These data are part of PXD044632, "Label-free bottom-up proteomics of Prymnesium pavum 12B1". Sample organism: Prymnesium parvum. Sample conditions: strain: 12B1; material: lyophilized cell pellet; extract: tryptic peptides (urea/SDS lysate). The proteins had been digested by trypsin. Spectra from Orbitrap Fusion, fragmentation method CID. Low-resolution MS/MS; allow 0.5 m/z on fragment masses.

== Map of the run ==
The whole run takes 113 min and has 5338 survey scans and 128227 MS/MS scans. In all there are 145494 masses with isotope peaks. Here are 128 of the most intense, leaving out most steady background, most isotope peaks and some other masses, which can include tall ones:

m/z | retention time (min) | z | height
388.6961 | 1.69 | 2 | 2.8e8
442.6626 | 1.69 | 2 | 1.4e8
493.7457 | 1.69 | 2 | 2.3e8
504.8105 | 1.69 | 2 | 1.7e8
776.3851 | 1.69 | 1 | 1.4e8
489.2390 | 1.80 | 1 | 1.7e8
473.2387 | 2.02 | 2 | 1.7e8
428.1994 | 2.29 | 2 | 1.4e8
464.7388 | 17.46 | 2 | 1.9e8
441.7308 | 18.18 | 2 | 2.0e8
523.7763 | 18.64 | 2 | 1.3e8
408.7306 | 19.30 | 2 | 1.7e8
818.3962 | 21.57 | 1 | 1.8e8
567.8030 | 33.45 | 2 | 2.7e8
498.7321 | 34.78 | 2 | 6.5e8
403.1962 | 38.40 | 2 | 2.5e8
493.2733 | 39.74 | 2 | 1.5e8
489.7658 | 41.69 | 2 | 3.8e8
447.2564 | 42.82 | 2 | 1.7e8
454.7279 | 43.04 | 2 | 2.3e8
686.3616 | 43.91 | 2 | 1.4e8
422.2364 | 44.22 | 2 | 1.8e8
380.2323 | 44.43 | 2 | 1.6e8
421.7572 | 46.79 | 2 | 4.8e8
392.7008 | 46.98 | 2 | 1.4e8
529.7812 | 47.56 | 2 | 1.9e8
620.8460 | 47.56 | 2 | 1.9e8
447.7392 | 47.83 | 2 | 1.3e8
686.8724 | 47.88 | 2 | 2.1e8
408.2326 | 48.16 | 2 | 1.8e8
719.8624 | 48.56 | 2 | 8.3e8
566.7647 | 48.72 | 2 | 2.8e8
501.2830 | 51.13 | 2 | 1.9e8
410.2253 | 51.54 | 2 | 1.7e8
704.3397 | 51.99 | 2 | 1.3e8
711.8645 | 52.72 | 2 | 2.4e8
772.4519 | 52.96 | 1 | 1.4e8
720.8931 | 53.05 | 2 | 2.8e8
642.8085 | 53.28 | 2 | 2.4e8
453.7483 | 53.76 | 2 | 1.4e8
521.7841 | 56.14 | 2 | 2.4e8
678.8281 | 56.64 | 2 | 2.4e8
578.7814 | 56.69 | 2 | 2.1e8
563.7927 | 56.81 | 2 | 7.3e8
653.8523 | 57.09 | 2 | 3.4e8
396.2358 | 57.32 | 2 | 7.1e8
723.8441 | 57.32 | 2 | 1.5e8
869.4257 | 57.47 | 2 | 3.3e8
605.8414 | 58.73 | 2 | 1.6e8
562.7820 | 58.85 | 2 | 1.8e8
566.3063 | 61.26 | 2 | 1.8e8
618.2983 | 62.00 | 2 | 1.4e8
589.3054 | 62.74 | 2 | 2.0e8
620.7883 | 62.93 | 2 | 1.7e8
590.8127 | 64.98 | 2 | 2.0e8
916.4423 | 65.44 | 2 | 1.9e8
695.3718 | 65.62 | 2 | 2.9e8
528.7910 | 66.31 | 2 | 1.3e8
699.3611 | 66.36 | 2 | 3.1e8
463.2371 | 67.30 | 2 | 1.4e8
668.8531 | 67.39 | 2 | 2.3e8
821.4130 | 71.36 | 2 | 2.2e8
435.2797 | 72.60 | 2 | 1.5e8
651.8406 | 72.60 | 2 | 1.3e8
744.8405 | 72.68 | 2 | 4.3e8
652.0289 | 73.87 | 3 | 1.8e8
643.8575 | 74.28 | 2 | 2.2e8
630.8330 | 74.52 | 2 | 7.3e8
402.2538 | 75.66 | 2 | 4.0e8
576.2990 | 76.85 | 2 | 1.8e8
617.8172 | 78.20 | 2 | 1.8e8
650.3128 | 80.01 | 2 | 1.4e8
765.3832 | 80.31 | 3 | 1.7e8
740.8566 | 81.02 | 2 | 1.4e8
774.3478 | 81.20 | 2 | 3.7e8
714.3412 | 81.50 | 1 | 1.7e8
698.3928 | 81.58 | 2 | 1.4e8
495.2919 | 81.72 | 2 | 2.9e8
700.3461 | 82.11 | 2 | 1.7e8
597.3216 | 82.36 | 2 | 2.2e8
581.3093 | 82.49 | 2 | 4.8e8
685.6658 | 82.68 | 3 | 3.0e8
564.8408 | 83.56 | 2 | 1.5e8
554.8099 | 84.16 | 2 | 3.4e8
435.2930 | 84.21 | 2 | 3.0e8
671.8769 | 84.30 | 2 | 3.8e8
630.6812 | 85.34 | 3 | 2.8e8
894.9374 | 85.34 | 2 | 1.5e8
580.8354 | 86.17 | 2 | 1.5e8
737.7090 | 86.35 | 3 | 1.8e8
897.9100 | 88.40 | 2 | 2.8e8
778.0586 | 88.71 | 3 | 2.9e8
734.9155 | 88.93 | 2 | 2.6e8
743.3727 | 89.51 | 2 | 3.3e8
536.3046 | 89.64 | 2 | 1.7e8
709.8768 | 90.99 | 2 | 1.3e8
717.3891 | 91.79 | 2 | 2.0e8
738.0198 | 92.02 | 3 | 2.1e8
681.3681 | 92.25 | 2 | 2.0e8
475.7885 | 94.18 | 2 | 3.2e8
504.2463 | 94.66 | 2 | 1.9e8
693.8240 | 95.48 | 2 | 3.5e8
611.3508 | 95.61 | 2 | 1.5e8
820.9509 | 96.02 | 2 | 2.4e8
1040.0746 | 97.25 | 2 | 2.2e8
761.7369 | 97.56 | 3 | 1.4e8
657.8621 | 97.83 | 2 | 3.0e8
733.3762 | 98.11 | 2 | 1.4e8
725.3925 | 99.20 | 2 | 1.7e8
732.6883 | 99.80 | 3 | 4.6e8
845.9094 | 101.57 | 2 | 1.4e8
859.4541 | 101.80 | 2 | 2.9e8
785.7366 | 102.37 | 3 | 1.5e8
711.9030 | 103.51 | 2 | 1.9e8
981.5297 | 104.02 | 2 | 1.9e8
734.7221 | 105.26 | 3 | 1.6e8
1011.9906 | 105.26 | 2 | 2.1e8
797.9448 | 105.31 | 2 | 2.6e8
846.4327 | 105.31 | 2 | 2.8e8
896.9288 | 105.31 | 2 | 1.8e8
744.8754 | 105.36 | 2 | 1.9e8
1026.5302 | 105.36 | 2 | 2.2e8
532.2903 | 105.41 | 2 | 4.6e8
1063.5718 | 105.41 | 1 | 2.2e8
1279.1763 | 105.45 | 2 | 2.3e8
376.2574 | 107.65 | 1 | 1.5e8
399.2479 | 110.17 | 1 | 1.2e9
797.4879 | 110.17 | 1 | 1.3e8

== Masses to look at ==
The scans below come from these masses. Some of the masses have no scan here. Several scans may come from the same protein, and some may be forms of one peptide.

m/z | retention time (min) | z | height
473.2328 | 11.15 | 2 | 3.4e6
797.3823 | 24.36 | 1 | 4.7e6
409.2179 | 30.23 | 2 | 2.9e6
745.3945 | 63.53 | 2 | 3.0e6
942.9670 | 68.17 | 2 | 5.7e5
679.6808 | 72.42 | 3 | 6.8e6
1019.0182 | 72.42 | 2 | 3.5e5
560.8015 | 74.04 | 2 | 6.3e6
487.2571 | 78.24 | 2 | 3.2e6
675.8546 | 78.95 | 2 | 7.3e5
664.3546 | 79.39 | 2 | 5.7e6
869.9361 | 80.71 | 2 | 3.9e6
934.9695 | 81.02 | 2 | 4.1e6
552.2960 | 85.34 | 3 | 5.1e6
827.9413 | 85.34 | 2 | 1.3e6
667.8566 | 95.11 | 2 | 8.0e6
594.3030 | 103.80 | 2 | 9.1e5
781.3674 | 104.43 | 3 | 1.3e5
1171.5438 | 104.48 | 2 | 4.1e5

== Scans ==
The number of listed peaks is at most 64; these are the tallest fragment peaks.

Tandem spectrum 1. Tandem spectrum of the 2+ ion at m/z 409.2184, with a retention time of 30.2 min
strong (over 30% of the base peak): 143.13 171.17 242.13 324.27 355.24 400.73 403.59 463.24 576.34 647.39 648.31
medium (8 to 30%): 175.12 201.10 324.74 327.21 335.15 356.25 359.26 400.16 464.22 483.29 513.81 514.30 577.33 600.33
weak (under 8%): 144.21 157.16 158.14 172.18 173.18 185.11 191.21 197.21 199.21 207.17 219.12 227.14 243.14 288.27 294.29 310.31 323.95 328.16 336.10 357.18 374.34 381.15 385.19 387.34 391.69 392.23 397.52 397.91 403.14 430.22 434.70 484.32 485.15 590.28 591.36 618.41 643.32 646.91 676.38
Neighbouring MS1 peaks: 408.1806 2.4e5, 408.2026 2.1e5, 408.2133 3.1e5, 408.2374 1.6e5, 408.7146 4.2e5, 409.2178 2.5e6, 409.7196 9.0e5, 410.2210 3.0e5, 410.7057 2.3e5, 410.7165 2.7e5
Candidate peptides: {"GIALQC[+57.0215]R": "high, 90%"}
Assigned peaks:
143.13: a(2)
157.16: y(1)-H2O
171.17: b(2)
175.12: y(1)
242.13: b(3)
324.27: y(5)++
327.21: a(4)
335.15: y(2)
355.24: b(4)
356.25: b(4) M+1
400.16: p-H2O++
463.24: y(3)
464.22: y(3) M+1
483.29: b(5)
484.32: b(5) M+1
576.34: y(4)
643.32: b(6)
647.39: y(5)
648.31: y(5) M+1

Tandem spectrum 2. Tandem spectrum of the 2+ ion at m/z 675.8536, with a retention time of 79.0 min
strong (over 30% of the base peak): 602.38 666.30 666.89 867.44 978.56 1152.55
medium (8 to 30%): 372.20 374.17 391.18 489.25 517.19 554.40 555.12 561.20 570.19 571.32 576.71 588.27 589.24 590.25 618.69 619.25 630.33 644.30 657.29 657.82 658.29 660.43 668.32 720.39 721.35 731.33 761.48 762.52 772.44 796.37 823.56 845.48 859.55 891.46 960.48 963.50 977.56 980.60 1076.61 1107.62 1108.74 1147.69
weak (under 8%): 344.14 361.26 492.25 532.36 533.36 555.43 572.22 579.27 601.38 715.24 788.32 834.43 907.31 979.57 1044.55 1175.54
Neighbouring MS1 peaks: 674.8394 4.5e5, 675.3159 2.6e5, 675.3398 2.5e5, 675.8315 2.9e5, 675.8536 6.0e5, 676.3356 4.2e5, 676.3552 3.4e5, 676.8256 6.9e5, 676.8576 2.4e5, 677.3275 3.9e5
Candidate peptides: {"VVGDLAQFM[+15.9949]VAGK": "very high, 99%"}
Assigned peaks:
374.17: y(4)
666.89: p-H2O++
668.32: y(6)
796.37: y(7)
867.44: y(8)
960.48: b(9)-NH3
963.50: y(9)-NH3
977.56: b(9)
980.60: y(9)
1076.61: b(10)
1147.69: b(11)
1152.55: y(11)

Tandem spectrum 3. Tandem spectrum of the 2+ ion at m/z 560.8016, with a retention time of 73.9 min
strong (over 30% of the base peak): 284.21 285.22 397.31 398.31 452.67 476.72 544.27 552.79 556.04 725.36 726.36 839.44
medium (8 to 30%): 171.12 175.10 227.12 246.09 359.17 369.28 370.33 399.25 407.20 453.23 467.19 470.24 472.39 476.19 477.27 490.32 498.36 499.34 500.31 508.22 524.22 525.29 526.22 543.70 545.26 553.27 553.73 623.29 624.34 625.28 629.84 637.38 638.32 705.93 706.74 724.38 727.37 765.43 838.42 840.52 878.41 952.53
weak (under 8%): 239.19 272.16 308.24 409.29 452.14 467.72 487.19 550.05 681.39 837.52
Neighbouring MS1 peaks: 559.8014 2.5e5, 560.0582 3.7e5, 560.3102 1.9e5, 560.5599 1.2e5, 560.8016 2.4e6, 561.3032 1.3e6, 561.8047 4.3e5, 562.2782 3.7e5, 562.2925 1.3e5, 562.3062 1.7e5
Candidate peptides: {"GLLITDTTMR": "very high, 99%"}
Assigned peaks:
171.12: b(2)
175.10: y(1)
284.21: b(3)
369.28: a(4)
397.31: b(4)
407.20: y(3)
490.32: y(4)-H2O
498.36: b(5)
508.22: y(4)
623.29: y(5)
724.38: y(6)
837.52: y(7)

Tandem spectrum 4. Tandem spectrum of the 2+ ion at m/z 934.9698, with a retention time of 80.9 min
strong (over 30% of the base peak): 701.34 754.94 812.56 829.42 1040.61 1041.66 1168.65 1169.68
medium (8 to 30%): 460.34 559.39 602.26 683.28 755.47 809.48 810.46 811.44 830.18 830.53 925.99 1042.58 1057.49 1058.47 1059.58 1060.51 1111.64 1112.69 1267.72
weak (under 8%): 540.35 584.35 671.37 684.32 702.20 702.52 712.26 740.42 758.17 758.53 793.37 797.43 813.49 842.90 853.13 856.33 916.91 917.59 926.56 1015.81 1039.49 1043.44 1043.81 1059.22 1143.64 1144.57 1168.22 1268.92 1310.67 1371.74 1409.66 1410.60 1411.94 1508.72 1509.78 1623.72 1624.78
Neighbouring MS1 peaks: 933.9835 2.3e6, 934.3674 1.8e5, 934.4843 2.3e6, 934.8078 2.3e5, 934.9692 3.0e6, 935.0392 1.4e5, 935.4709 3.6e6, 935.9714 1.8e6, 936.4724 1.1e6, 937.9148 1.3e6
Candidate peptides: {"ASSDPGSVGAPMPGVVVDVK": "very high, 99%"}
Assigned peaks:
460.34: y(4)
559.39: y(5)
584.35: b(7)-H2O
602.26: b(7)
683.28: b(8)-H2O
701.34: b(8)
702.20: b(8) M+1
740.42: b(9)-H2O
754.94: y(16)++
812.56: y(8)
813.49: y(8) M+1
829.42: b(10)
925.99: p-H2O++
1039.49: b(12)-H2O
1040.61: y(10)
1041.66: y(10) M+1
1057.49: b(12)
1058.47: b(12) M+1
1111.64: y(11)
1112.69: y(11) M+1
1168.65: y(12)
1169.68: y(12) M+1
1267.72: y(13)
1268.92: y(13) M+1
1310.67: b(15)
1409.66: b(16)
1410.60: b(16) M+1
1508.72: b(17)
1509.78: b(17) M+1

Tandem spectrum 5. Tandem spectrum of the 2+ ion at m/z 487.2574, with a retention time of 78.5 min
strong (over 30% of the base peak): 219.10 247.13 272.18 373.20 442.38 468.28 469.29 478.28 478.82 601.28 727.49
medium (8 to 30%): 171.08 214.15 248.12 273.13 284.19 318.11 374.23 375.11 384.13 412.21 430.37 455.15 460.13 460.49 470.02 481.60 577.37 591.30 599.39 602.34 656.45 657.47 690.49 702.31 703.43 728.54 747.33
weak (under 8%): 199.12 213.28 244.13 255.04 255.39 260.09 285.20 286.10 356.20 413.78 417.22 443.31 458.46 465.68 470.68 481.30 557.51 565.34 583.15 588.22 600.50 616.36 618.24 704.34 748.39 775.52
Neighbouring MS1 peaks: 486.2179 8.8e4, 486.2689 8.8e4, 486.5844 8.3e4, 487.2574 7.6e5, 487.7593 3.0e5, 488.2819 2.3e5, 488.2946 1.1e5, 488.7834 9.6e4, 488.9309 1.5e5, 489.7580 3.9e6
Candidate peptides: {"DMAGLLTPR": "very high, 99%"}
Assigned peaks:
219.10: a(2)
247.13: b(2)
272.18: y(2)
318.11: b(3)
356.20: y(3)-NH3
373.20: y(3)
374.23: y(3) M+1
478.28: p-H2O++
599.39: y(5)
601.28: b(6)
602.34: b(6) M+1
656.45: y(6)
657.47: y(6) M+1
702.31: b(7)
703.43: b(7) M+1
727.49: y(7)
728.54: y(7) M+1

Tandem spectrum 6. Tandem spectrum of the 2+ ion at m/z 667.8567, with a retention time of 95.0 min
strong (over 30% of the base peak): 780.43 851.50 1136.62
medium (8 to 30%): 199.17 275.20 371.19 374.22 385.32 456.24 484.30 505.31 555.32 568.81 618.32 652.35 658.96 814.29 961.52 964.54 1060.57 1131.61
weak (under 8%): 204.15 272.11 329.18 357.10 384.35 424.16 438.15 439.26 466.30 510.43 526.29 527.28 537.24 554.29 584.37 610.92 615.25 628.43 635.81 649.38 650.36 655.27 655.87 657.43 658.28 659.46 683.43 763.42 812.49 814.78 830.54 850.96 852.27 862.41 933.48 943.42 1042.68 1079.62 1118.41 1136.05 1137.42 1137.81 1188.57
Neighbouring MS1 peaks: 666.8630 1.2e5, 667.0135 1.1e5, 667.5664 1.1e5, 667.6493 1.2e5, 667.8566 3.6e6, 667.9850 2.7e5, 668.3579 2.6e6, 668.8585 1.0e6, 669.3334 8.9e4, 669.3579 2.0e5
Against scan 2, the neutral mass is about 15.99 Da lighter. The peaks in common include scan 2's y(4). Shifted by that mass: scan 2's b(9) to 961.52, b(10) to 1060.57, b(11) to 1131.61, y(6) to 652.35, y(7) to 780.43.
Candidate peptides: {"VVGDLAQFMVAGK": "very high, 99%"}
Assigned peaks:
199.17: b(2)
204.15: y(2)
275.20: y(3)
371.19: b(4)
374.22: y(4)
456.24: a(5)
466.30: b(5)-H2O
484.30: b(5)
505.31: y(5)
527.28: a(6)
555.32: b(6)
568.81: y(11)++
618.32: y(12)++
652.35: y(6)
658.96: p-H2O++
683.43: b(7)
763.42: y(7)-NH3
780.43: y(7)
812.49: b(8)-H2O
830.54: b(8)
851.50: y(8)
933.48: a(9)
961.52: b(9)
964.54: y(9)
1060.57: b(10)
1079.62: y(10)
1131.61: b(11)
1136.62: y(11)
1188.57: b(12)

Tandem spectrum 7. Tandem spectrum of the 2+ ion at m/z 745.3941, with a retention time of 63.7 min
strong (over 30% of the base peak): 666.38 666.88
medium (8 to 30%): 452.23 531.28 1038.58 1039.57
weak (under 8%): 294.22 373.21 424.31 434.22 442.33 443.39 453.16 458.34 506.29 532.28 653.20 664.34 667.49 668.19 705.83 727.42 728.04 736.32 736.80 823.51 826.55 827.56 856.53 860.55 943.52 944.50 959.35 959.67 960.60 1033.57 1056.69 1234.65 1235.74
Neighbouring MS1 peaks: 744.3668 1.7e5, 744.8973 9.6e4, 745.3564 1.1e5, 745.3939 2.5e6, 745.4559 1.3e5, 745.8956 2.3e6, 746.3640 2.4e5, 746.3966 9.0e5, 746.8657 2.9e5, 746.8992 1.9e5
Candidate peptides: {"SAPPVPDPVVPSEAK": "very high, 99%"}
Assigned peaks:
452.23: b(5)
453.16: b(5) M+1
531.28: y(5) or b(6)-H2O
664.34: b(7)
666.38: y(13)++
736.32: p-H2O++
826.55: y(8)
827.56: y(8) M+1
959.67: b(10)
960.60: b(10) M+1
1038.58: y(10)
1039.57: y(10) M+1
1234.65: y(12)
1235.74: y(12) M+1

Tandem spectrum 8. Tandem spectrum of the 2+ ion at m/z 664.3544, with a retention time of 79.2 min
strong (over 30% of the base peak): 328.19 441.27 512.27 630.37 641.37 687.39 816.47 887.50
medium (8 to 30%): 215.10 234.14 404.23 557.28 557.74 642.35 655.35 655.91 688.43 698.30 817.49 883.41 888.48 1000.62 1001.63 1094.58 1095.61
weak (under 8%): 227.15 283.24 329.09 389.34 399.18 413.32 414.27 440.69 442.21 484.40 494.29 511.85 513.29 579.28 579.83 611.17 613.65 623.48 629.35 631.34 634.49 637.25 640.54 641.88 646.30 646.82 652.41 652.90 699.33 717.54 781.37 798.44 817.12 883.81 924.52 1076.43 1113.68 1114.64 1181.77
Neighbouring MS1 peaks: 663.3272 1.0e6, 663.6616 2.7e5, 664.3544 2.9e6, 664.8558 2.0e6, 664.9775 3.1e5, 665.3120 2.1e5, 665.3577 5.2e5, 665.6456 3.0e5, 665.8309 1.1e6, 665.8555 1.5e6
Candidate peptides: {"DVLLAEGPEGLSK": "very high, 99%"}
Assigned peaks:
215.10: b(2)
234.14: y(2)
328.19: b(3)
404.23: y(4)
413.32: a(4)
441.27: b(4)
442.21: b(4) M+1
484.40: a(5)
494.29: b(5)-H2O
512.27: b(5)
513.29: b(5) M+1
557.28: y(11)++
623.48: b(6)-H2O
630.37: y(6)
631.34: y(6) M+1
641.37: b(6)
655.35: p-H2O++
687.39: y(7)
688.43: y(7) M+1
698.30: b(7)
699.33: b(7) M+1
798.44: y(8)-H2O
816.47: y(8)
887.50: y(9)
888.48: y(9) M+1
924.52: b(9)
1000.62: y(10)
1001.63: y(10) M+1
1094.58: b(11)
1113.68: y(11)

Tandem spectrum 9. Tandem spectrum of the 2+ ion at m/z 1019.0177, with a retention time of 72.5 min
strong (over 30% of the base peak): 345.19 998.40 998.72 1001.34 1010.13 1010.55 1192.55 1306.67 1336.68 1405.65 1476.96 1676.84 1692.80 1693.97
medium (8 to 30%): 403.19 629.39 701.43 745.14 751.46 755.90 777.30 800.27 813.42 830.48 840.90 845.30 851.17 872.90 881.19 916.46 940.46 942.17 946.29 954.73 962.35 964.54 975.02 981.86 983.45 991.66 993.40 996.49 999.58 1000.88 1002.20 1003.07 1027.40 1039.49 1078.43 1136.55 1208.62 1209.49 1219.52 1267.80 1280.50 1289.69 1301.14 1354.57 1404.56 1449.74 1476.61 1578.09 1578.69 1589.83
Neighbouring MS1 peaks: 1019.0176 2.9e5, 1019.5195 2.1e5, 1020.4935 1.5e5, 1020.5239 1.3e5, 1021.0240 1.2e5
Candidate peptides: {"YLGNLAVNGHPAELGADPTK": "very high, 99%"}
Assigned peaks:
345.19: y(3)
701.43: y(7)
813.42: y(8)-NH3
830.48: y(8)
845.30: b(8)
881.19: y(18)++
998.72: y(10)
999.58: y(10) M+1
1010.13: p-H2O++
1039.49: b(10)
1136.55: b(11)
1192.55: y(12)
1306.67: y(13)
1336.68: b(13)
1405.65: y(14)
1449.74: b(14)
1476.96: y(15)
1589.83: y(16)
1692.80: b(17)
1693.97: b(17) M+1

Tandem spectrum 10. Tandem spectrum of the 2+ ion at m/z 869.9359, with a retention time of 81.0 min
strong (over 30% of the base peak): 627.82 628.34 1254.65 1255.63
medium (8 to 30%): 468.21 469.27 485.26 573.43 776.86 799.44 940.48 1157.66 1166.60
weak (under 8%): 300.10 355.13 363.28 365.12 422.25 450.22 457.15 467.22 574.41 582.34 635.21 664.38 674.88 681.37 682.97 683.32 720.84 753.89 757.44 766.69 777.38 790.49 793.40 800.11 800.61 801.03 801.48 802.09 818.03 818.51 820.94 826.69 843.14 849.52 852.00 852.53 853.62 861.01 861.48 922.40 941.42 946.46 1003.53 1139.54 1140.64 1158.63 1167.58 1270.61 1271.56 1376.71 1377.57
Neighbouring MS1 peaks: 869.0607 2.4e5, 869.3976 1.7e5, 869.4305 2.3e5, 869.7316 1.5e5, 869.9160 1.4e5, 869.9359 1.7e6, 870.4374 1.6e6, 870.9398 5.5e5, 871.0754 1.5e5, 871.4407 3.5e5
Candidate peptides: {"GEIGQPPGGFPEPITSR": "very high, 99%"}
Assigned peaks:
300.10: b(3)
363.28: y(3)
467.22: b(5)-H2O
468.21: b(5)-NH3
485.26: b(5)
573.43: y(5)
574.41: y(5) M+1
582.34: b(6)
627.82: y(12)++
776.86: y(15)++
793.40: b(9)
799.44: y(7)
861.01: p-H2O++
922.40: b(10)-H2O
940.48: b(10)
941.42: b(10) M+1
946.46: y(8)
1003.53: y(9)
1139.54: y(11)-H2O
1157.66: y(11)
1158.63: y(11) M+1
1166.60: b(12)
1167.58: b(12) M+1
1254.65: y(12)
1255.63: y(12) M+1
1376.71: b(14)
1377.57: b(14) M+1

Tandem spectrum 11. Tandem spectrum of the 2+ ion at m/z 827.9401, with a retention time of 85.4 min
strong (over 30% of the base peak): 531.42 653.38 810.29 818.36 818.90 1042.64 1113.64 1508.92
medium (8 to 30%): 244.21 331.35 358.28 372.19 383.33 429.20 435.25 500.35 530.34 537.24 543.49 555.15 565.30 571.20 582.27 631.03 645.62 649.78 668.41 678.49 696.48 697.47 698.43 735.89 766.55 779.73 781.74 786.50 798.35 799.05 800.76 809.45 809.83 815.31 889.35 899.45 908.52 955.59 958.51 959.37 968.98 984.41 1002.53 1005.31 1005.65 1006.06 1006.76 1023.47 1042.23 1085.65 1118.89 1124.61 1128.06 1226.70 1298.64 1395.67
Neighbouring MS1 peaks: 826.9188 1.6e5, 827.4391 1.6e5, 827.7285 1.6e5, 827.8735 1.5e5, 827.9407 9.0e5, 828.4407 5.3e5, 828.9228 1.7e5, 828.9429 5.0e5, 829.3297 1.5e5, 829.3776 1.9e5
Candidate peptides: {"LADELASMGVHSIAIK": "very high, 99%"}
Assigned peaks:
331.35: y(3)
429.20: b(4)
531.42: y(5)
668.41: y(6)
678.49: y(13)++
735.89: y(14)++
818.90: p-H2O++
955.59: y(9)
1042.64: y(10)
1113.64: y(11)
1124.61: b(11)
1226.70: y(12)
1395.67: b(14)
1508.92: b(15)

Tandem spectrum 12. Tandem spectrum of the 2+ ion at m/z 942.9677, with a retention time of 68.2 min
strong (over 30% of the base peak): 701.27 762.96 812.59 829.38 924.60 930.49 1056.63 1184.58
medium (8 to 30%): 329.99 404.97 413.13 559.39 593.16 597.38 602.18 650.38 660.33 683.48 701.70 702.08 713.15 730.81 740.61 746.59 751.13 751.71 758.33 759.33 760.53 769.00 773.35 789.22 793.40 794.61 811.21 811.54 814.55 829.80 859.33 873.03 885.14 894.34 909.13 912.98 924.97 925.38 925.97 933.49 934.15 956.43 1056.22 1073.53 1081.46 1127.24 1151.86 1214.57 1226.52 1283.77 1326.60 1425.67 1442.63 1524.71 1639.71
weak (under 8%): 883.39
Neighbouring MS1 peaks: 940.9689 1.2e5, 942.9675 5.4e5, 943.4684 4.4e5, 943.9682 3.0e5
Compared with scan 4, this peptide measures about 16.00 Da heavier. Shared peaks include scan 4's b(7), b(8), b(10), y(5) and y(8). Shifted by that mass: that scan's b(12) to 1073.53, b(15) to 1326.60, b(16) to 1425.67, y(10) to 1056.63, y(12) to 1184.58.
Candidate peptides: {"ASSDPGSVGAPM[+15.9949]PGVVVDVK": "very high, 99%"}
Assigned peaks:
559.39: y(5)
602.18: b(7)
683.48: b(8)-H2O
701.27: b(8)
758.33: b(9)
762.96: y(16)++
812.59: y(8)
829.38: b(10)
934.15: p-H2O++
1056.63: y(10)
1073.53: b(12)
1184.58: y(12)
1283.77: y(13)
1326.60: b(15)
1425.67: b(16)
1524.71: y(16) or b(17)
1639.71: b(18) or y(17)

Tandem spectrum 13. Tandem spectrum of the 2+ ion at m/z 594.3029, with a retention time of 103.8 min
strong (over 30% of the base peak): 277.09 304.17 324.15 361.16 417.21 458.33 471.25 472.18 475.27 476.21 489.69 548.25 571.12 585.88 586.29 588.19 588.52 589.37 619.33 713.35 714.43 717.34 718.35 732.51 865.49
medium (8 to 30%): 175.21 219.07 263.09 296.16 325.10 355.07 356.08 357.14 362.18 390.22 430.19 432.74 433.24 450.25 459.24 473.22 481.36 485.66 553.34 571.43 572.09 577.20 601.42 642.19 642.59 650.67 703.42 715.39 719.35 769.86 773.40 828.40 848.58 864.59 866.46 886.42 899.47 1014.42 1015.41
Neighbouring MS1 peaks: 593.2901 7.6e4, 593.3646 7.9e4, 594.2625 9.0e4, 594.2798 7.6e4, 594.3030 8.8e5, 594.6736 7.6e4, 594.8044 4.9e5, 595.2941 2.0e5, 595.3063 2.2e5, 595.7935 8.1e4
Candidate peptides: {"[-17.0265]-QVIFELNGER": "very high, 99%"}
Assigned peaks:
175.21: y(1)
296.16: a(3)
304.17: y(2)
324.15: b(3)
361.16: y(3)
432.74: y(7)++
471.25: b(4)
475.27: y(4)
588.19: y(5)
713.35: b(6)
717.34: y(6)

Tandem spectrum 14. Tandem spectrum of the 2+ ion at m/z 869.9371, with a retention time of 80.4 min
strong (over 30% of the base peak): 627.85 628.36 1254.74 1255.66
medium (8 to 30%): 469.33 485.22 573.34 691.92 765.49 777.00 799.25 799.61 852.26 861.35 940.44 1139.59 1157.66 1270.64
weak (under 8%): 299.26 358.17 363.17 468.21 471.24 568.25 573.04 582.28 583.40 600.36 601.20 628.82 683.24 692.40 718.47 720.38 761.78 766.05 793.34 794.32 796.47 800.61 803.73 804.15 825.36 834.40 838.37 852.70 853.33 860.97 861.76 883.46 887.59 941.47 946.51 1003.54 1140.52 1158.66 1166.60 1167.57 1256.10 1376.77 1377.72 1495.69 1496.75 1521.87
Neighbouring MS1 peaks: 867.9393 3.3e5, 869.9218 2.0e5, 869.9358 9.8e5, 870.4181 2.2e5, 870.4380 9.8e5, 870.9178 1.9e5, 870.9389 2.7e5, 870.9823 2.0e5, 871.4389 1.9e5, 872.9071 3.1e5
Same precursor as scan 10. Shared peaks include that scan's y(5), y(7), y(8), y(9), y(11), y(12), y(12)++ and y(15)++.
Candidate peptides: {"GEIGQPPGGFPEPITSR": "very high, 99%"}
Assigned peaks:
363.17: y(3)
468.21: b(5)-NH3
485.22: b(5)
573.34: y(5)
582.28: b(6)
627.85: y(12)++
691.92: y(13)++
718.47: b(8)-H2O
720.38: y(14)++
765.49: a(9)
777.00: y(15)++
793.34: b(9)
799.61: y(7)
800.61: y(7) M+1
860.97: p-H2O++
940.44: b(10)
941.47: b(10) M+1
946.51: y(8)
1003.54: y(9)
1139.59: y(11)-H2O
1157.66: y(11)
1158.66: y(11) M+1
1166.60: b(12)
1167.57: b(12) M+1
1254.74: y(12)
1255.66: y(12) M+1
1376.77: b(14)
1377.72: b(14) M+1

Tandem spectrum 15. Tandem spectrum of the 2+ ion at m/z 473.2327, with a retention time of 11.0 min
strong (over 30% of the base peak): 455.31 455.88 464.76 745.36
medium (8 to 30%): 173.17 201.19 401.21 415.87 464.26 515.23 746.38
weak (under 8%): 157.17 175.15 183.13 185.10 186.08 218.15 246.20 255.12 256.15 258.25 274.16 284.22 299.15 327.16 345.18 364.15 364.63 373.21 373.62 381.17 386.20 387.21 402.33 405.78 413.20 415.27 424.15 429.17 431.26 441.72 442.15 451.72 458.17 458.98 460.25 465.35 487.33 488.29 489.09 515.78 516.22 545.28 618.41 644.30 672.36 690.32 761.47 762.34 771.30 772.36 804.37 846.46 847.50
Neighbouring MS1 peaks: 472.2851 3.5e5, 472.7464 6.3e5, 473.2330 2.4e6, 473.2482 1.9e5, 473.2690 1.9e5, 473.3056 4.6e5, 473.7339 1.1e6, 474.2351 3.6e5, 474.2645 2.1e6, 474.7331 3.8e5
Candidate peptides: {"VTTENPER": "high, 90%"}
Assigned peaks:
173.17: a(2)
175.15: y(1)
183.13: b(2)-H2O
201.19: b(2)
274.16: a(3)
284.22: b(3)-H2O
373.21: y(6)++
401.21: y(3)
413.20: b(4)-H2O
431.26: b(4)
464.26: p-H2O++
515.23: y(4)
545.28: b(5)
644.30: y(5)
745.36: y(6)
746.38: y(6) M+1
771.30: b(7)
772.36: b(7) M+1
846.46: y(7)

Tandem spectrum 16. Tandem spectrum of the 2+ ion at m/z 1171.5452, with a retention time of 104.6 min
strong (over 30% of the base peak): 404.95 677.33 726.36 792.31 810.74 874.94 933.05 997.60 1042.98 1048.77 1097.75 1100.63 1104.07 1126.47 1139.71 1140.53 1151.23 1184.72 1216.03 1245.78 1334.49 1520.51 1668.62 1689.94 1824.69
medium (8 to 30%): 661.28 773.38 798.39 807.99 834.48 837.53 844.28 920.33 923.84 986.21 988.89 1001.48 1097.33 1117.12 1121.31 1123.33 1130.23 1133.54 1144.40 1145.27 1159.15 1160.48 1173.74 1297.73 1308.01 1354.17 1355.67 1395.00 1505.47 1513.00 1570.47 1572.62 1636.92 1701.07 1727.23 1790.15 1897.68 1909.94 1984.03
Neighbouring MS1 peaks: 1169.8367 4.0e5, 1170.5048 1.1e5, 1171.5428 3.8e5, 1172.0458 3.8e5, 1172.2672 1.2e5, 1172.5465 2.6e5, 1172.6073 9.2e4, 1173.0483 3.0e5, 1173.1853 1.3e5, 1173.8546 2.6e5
Candidate peptides: {"M[+15.9949]DGIGYSGM[+15.9949]TISPYYDSLLVK": "high, 90%"}
Assigned peaks:
773.38: y(13)++
837.53: y(7)
1097.75: y(9)
1140.53: b(11)-H2O
1184.72: y(10)
1245.78: b(12)
1297.73: y(11)
1505.47: b(14)
1668.62: b(15)
1689.94: y(15)
1909.94: y(17)
1984.03: b(18)

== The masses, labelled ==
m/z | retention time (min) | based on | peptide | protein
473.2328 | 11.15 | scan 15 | VTTENPER | pyruvate carboxylase (A0AB34JG84)
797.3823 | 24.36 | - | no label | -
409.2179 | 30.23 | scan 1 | GIALQC[+57.0215]R | pyruvate carboxylase (A0AB34JG84)
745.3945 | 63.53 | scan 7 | SAPPVPDPVVPSEAK | pyruvate carboxylase (A0AB34JG84)
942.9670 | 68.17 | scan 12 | ASSDPGSVGAPM[+15.9949]PGVVVDVK | pyruvate carboxylase (A0AB34JG84)
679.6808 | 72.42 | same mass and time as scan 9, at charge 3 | YLGNLAVNGHPAELGADPTK | pyruvate carboxylase (A0AB34JG84)
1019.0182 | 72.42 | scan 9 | YLGNLAVNGHPAELGADPTK | pyruvate carboxylase (A0AB34JG84)
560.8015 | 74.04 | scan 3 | GLLITDTTMR | pyruvate carboxylase (A0AB34JG84)
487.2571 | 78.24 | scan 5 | DMAGLLTPR | pyruvate carboxylase (A0AB34JG84)
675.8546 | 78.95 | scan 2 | VVGDLAQFM[+15.9949]VAGK | pyruvate carboxylase (A0AB34JG84)
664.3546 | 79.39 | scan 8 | DVLLAEGPEGLSK | pyruvate carboxylase (A0AB34JG84)
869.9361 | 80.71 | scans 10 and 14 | GEIGQPPGGFPEPITSR | pyruvate carboxylase (A0AB34JG84)
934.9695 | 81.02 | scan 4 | ASSDPGSVGAPMPGVVVDVK | pyruvate carboxylase (A0AB34JG84)
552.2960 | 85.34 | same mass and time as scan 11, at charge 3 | LADELASMGVHSIAIK | pyruvate carboxylase (A0AB34JG84)
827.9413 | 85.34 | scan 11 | LADELASMGVHSIAIK | pyruvate carboxylase (A0AB34JG84)
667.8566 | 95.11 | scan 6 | VVGDLAQFMVAGK | pyruvate carboxylase (A0AB34JG84)
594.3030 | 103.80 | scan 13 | [-17.0265]-QVIFELNGER | pyruvate carboxylase (A0AB34JG84)
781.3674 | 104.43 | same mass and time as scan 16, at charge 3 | M[+15.9949]DGIGYSGM[+15.9949]TISPYYDSLLVK | pyruvate carboxylase (A0AB34JG84)
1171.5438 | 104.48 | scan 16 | M[+15.9949]DGIGYSGM[+15.9949]TISPYYDSLLVK | pyruvate carboxylase (A0AB34JG84)

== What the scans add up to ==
- Scans 1, 2, 3, 4, 5, 6, 7, 8, 9, 10, 11, 12, 13, 14, 15 and 16: 13 peptides of pyruvate carboxylase (AB1Y20_022075, A0AB34JG84). These scans cover residues 405-419, 441-461, 550-569, 572-586, 598-610, 617-626, 781-805, 966-978, 1003-1019, 1135-1144 and 1164-1183 of its 1240 residues.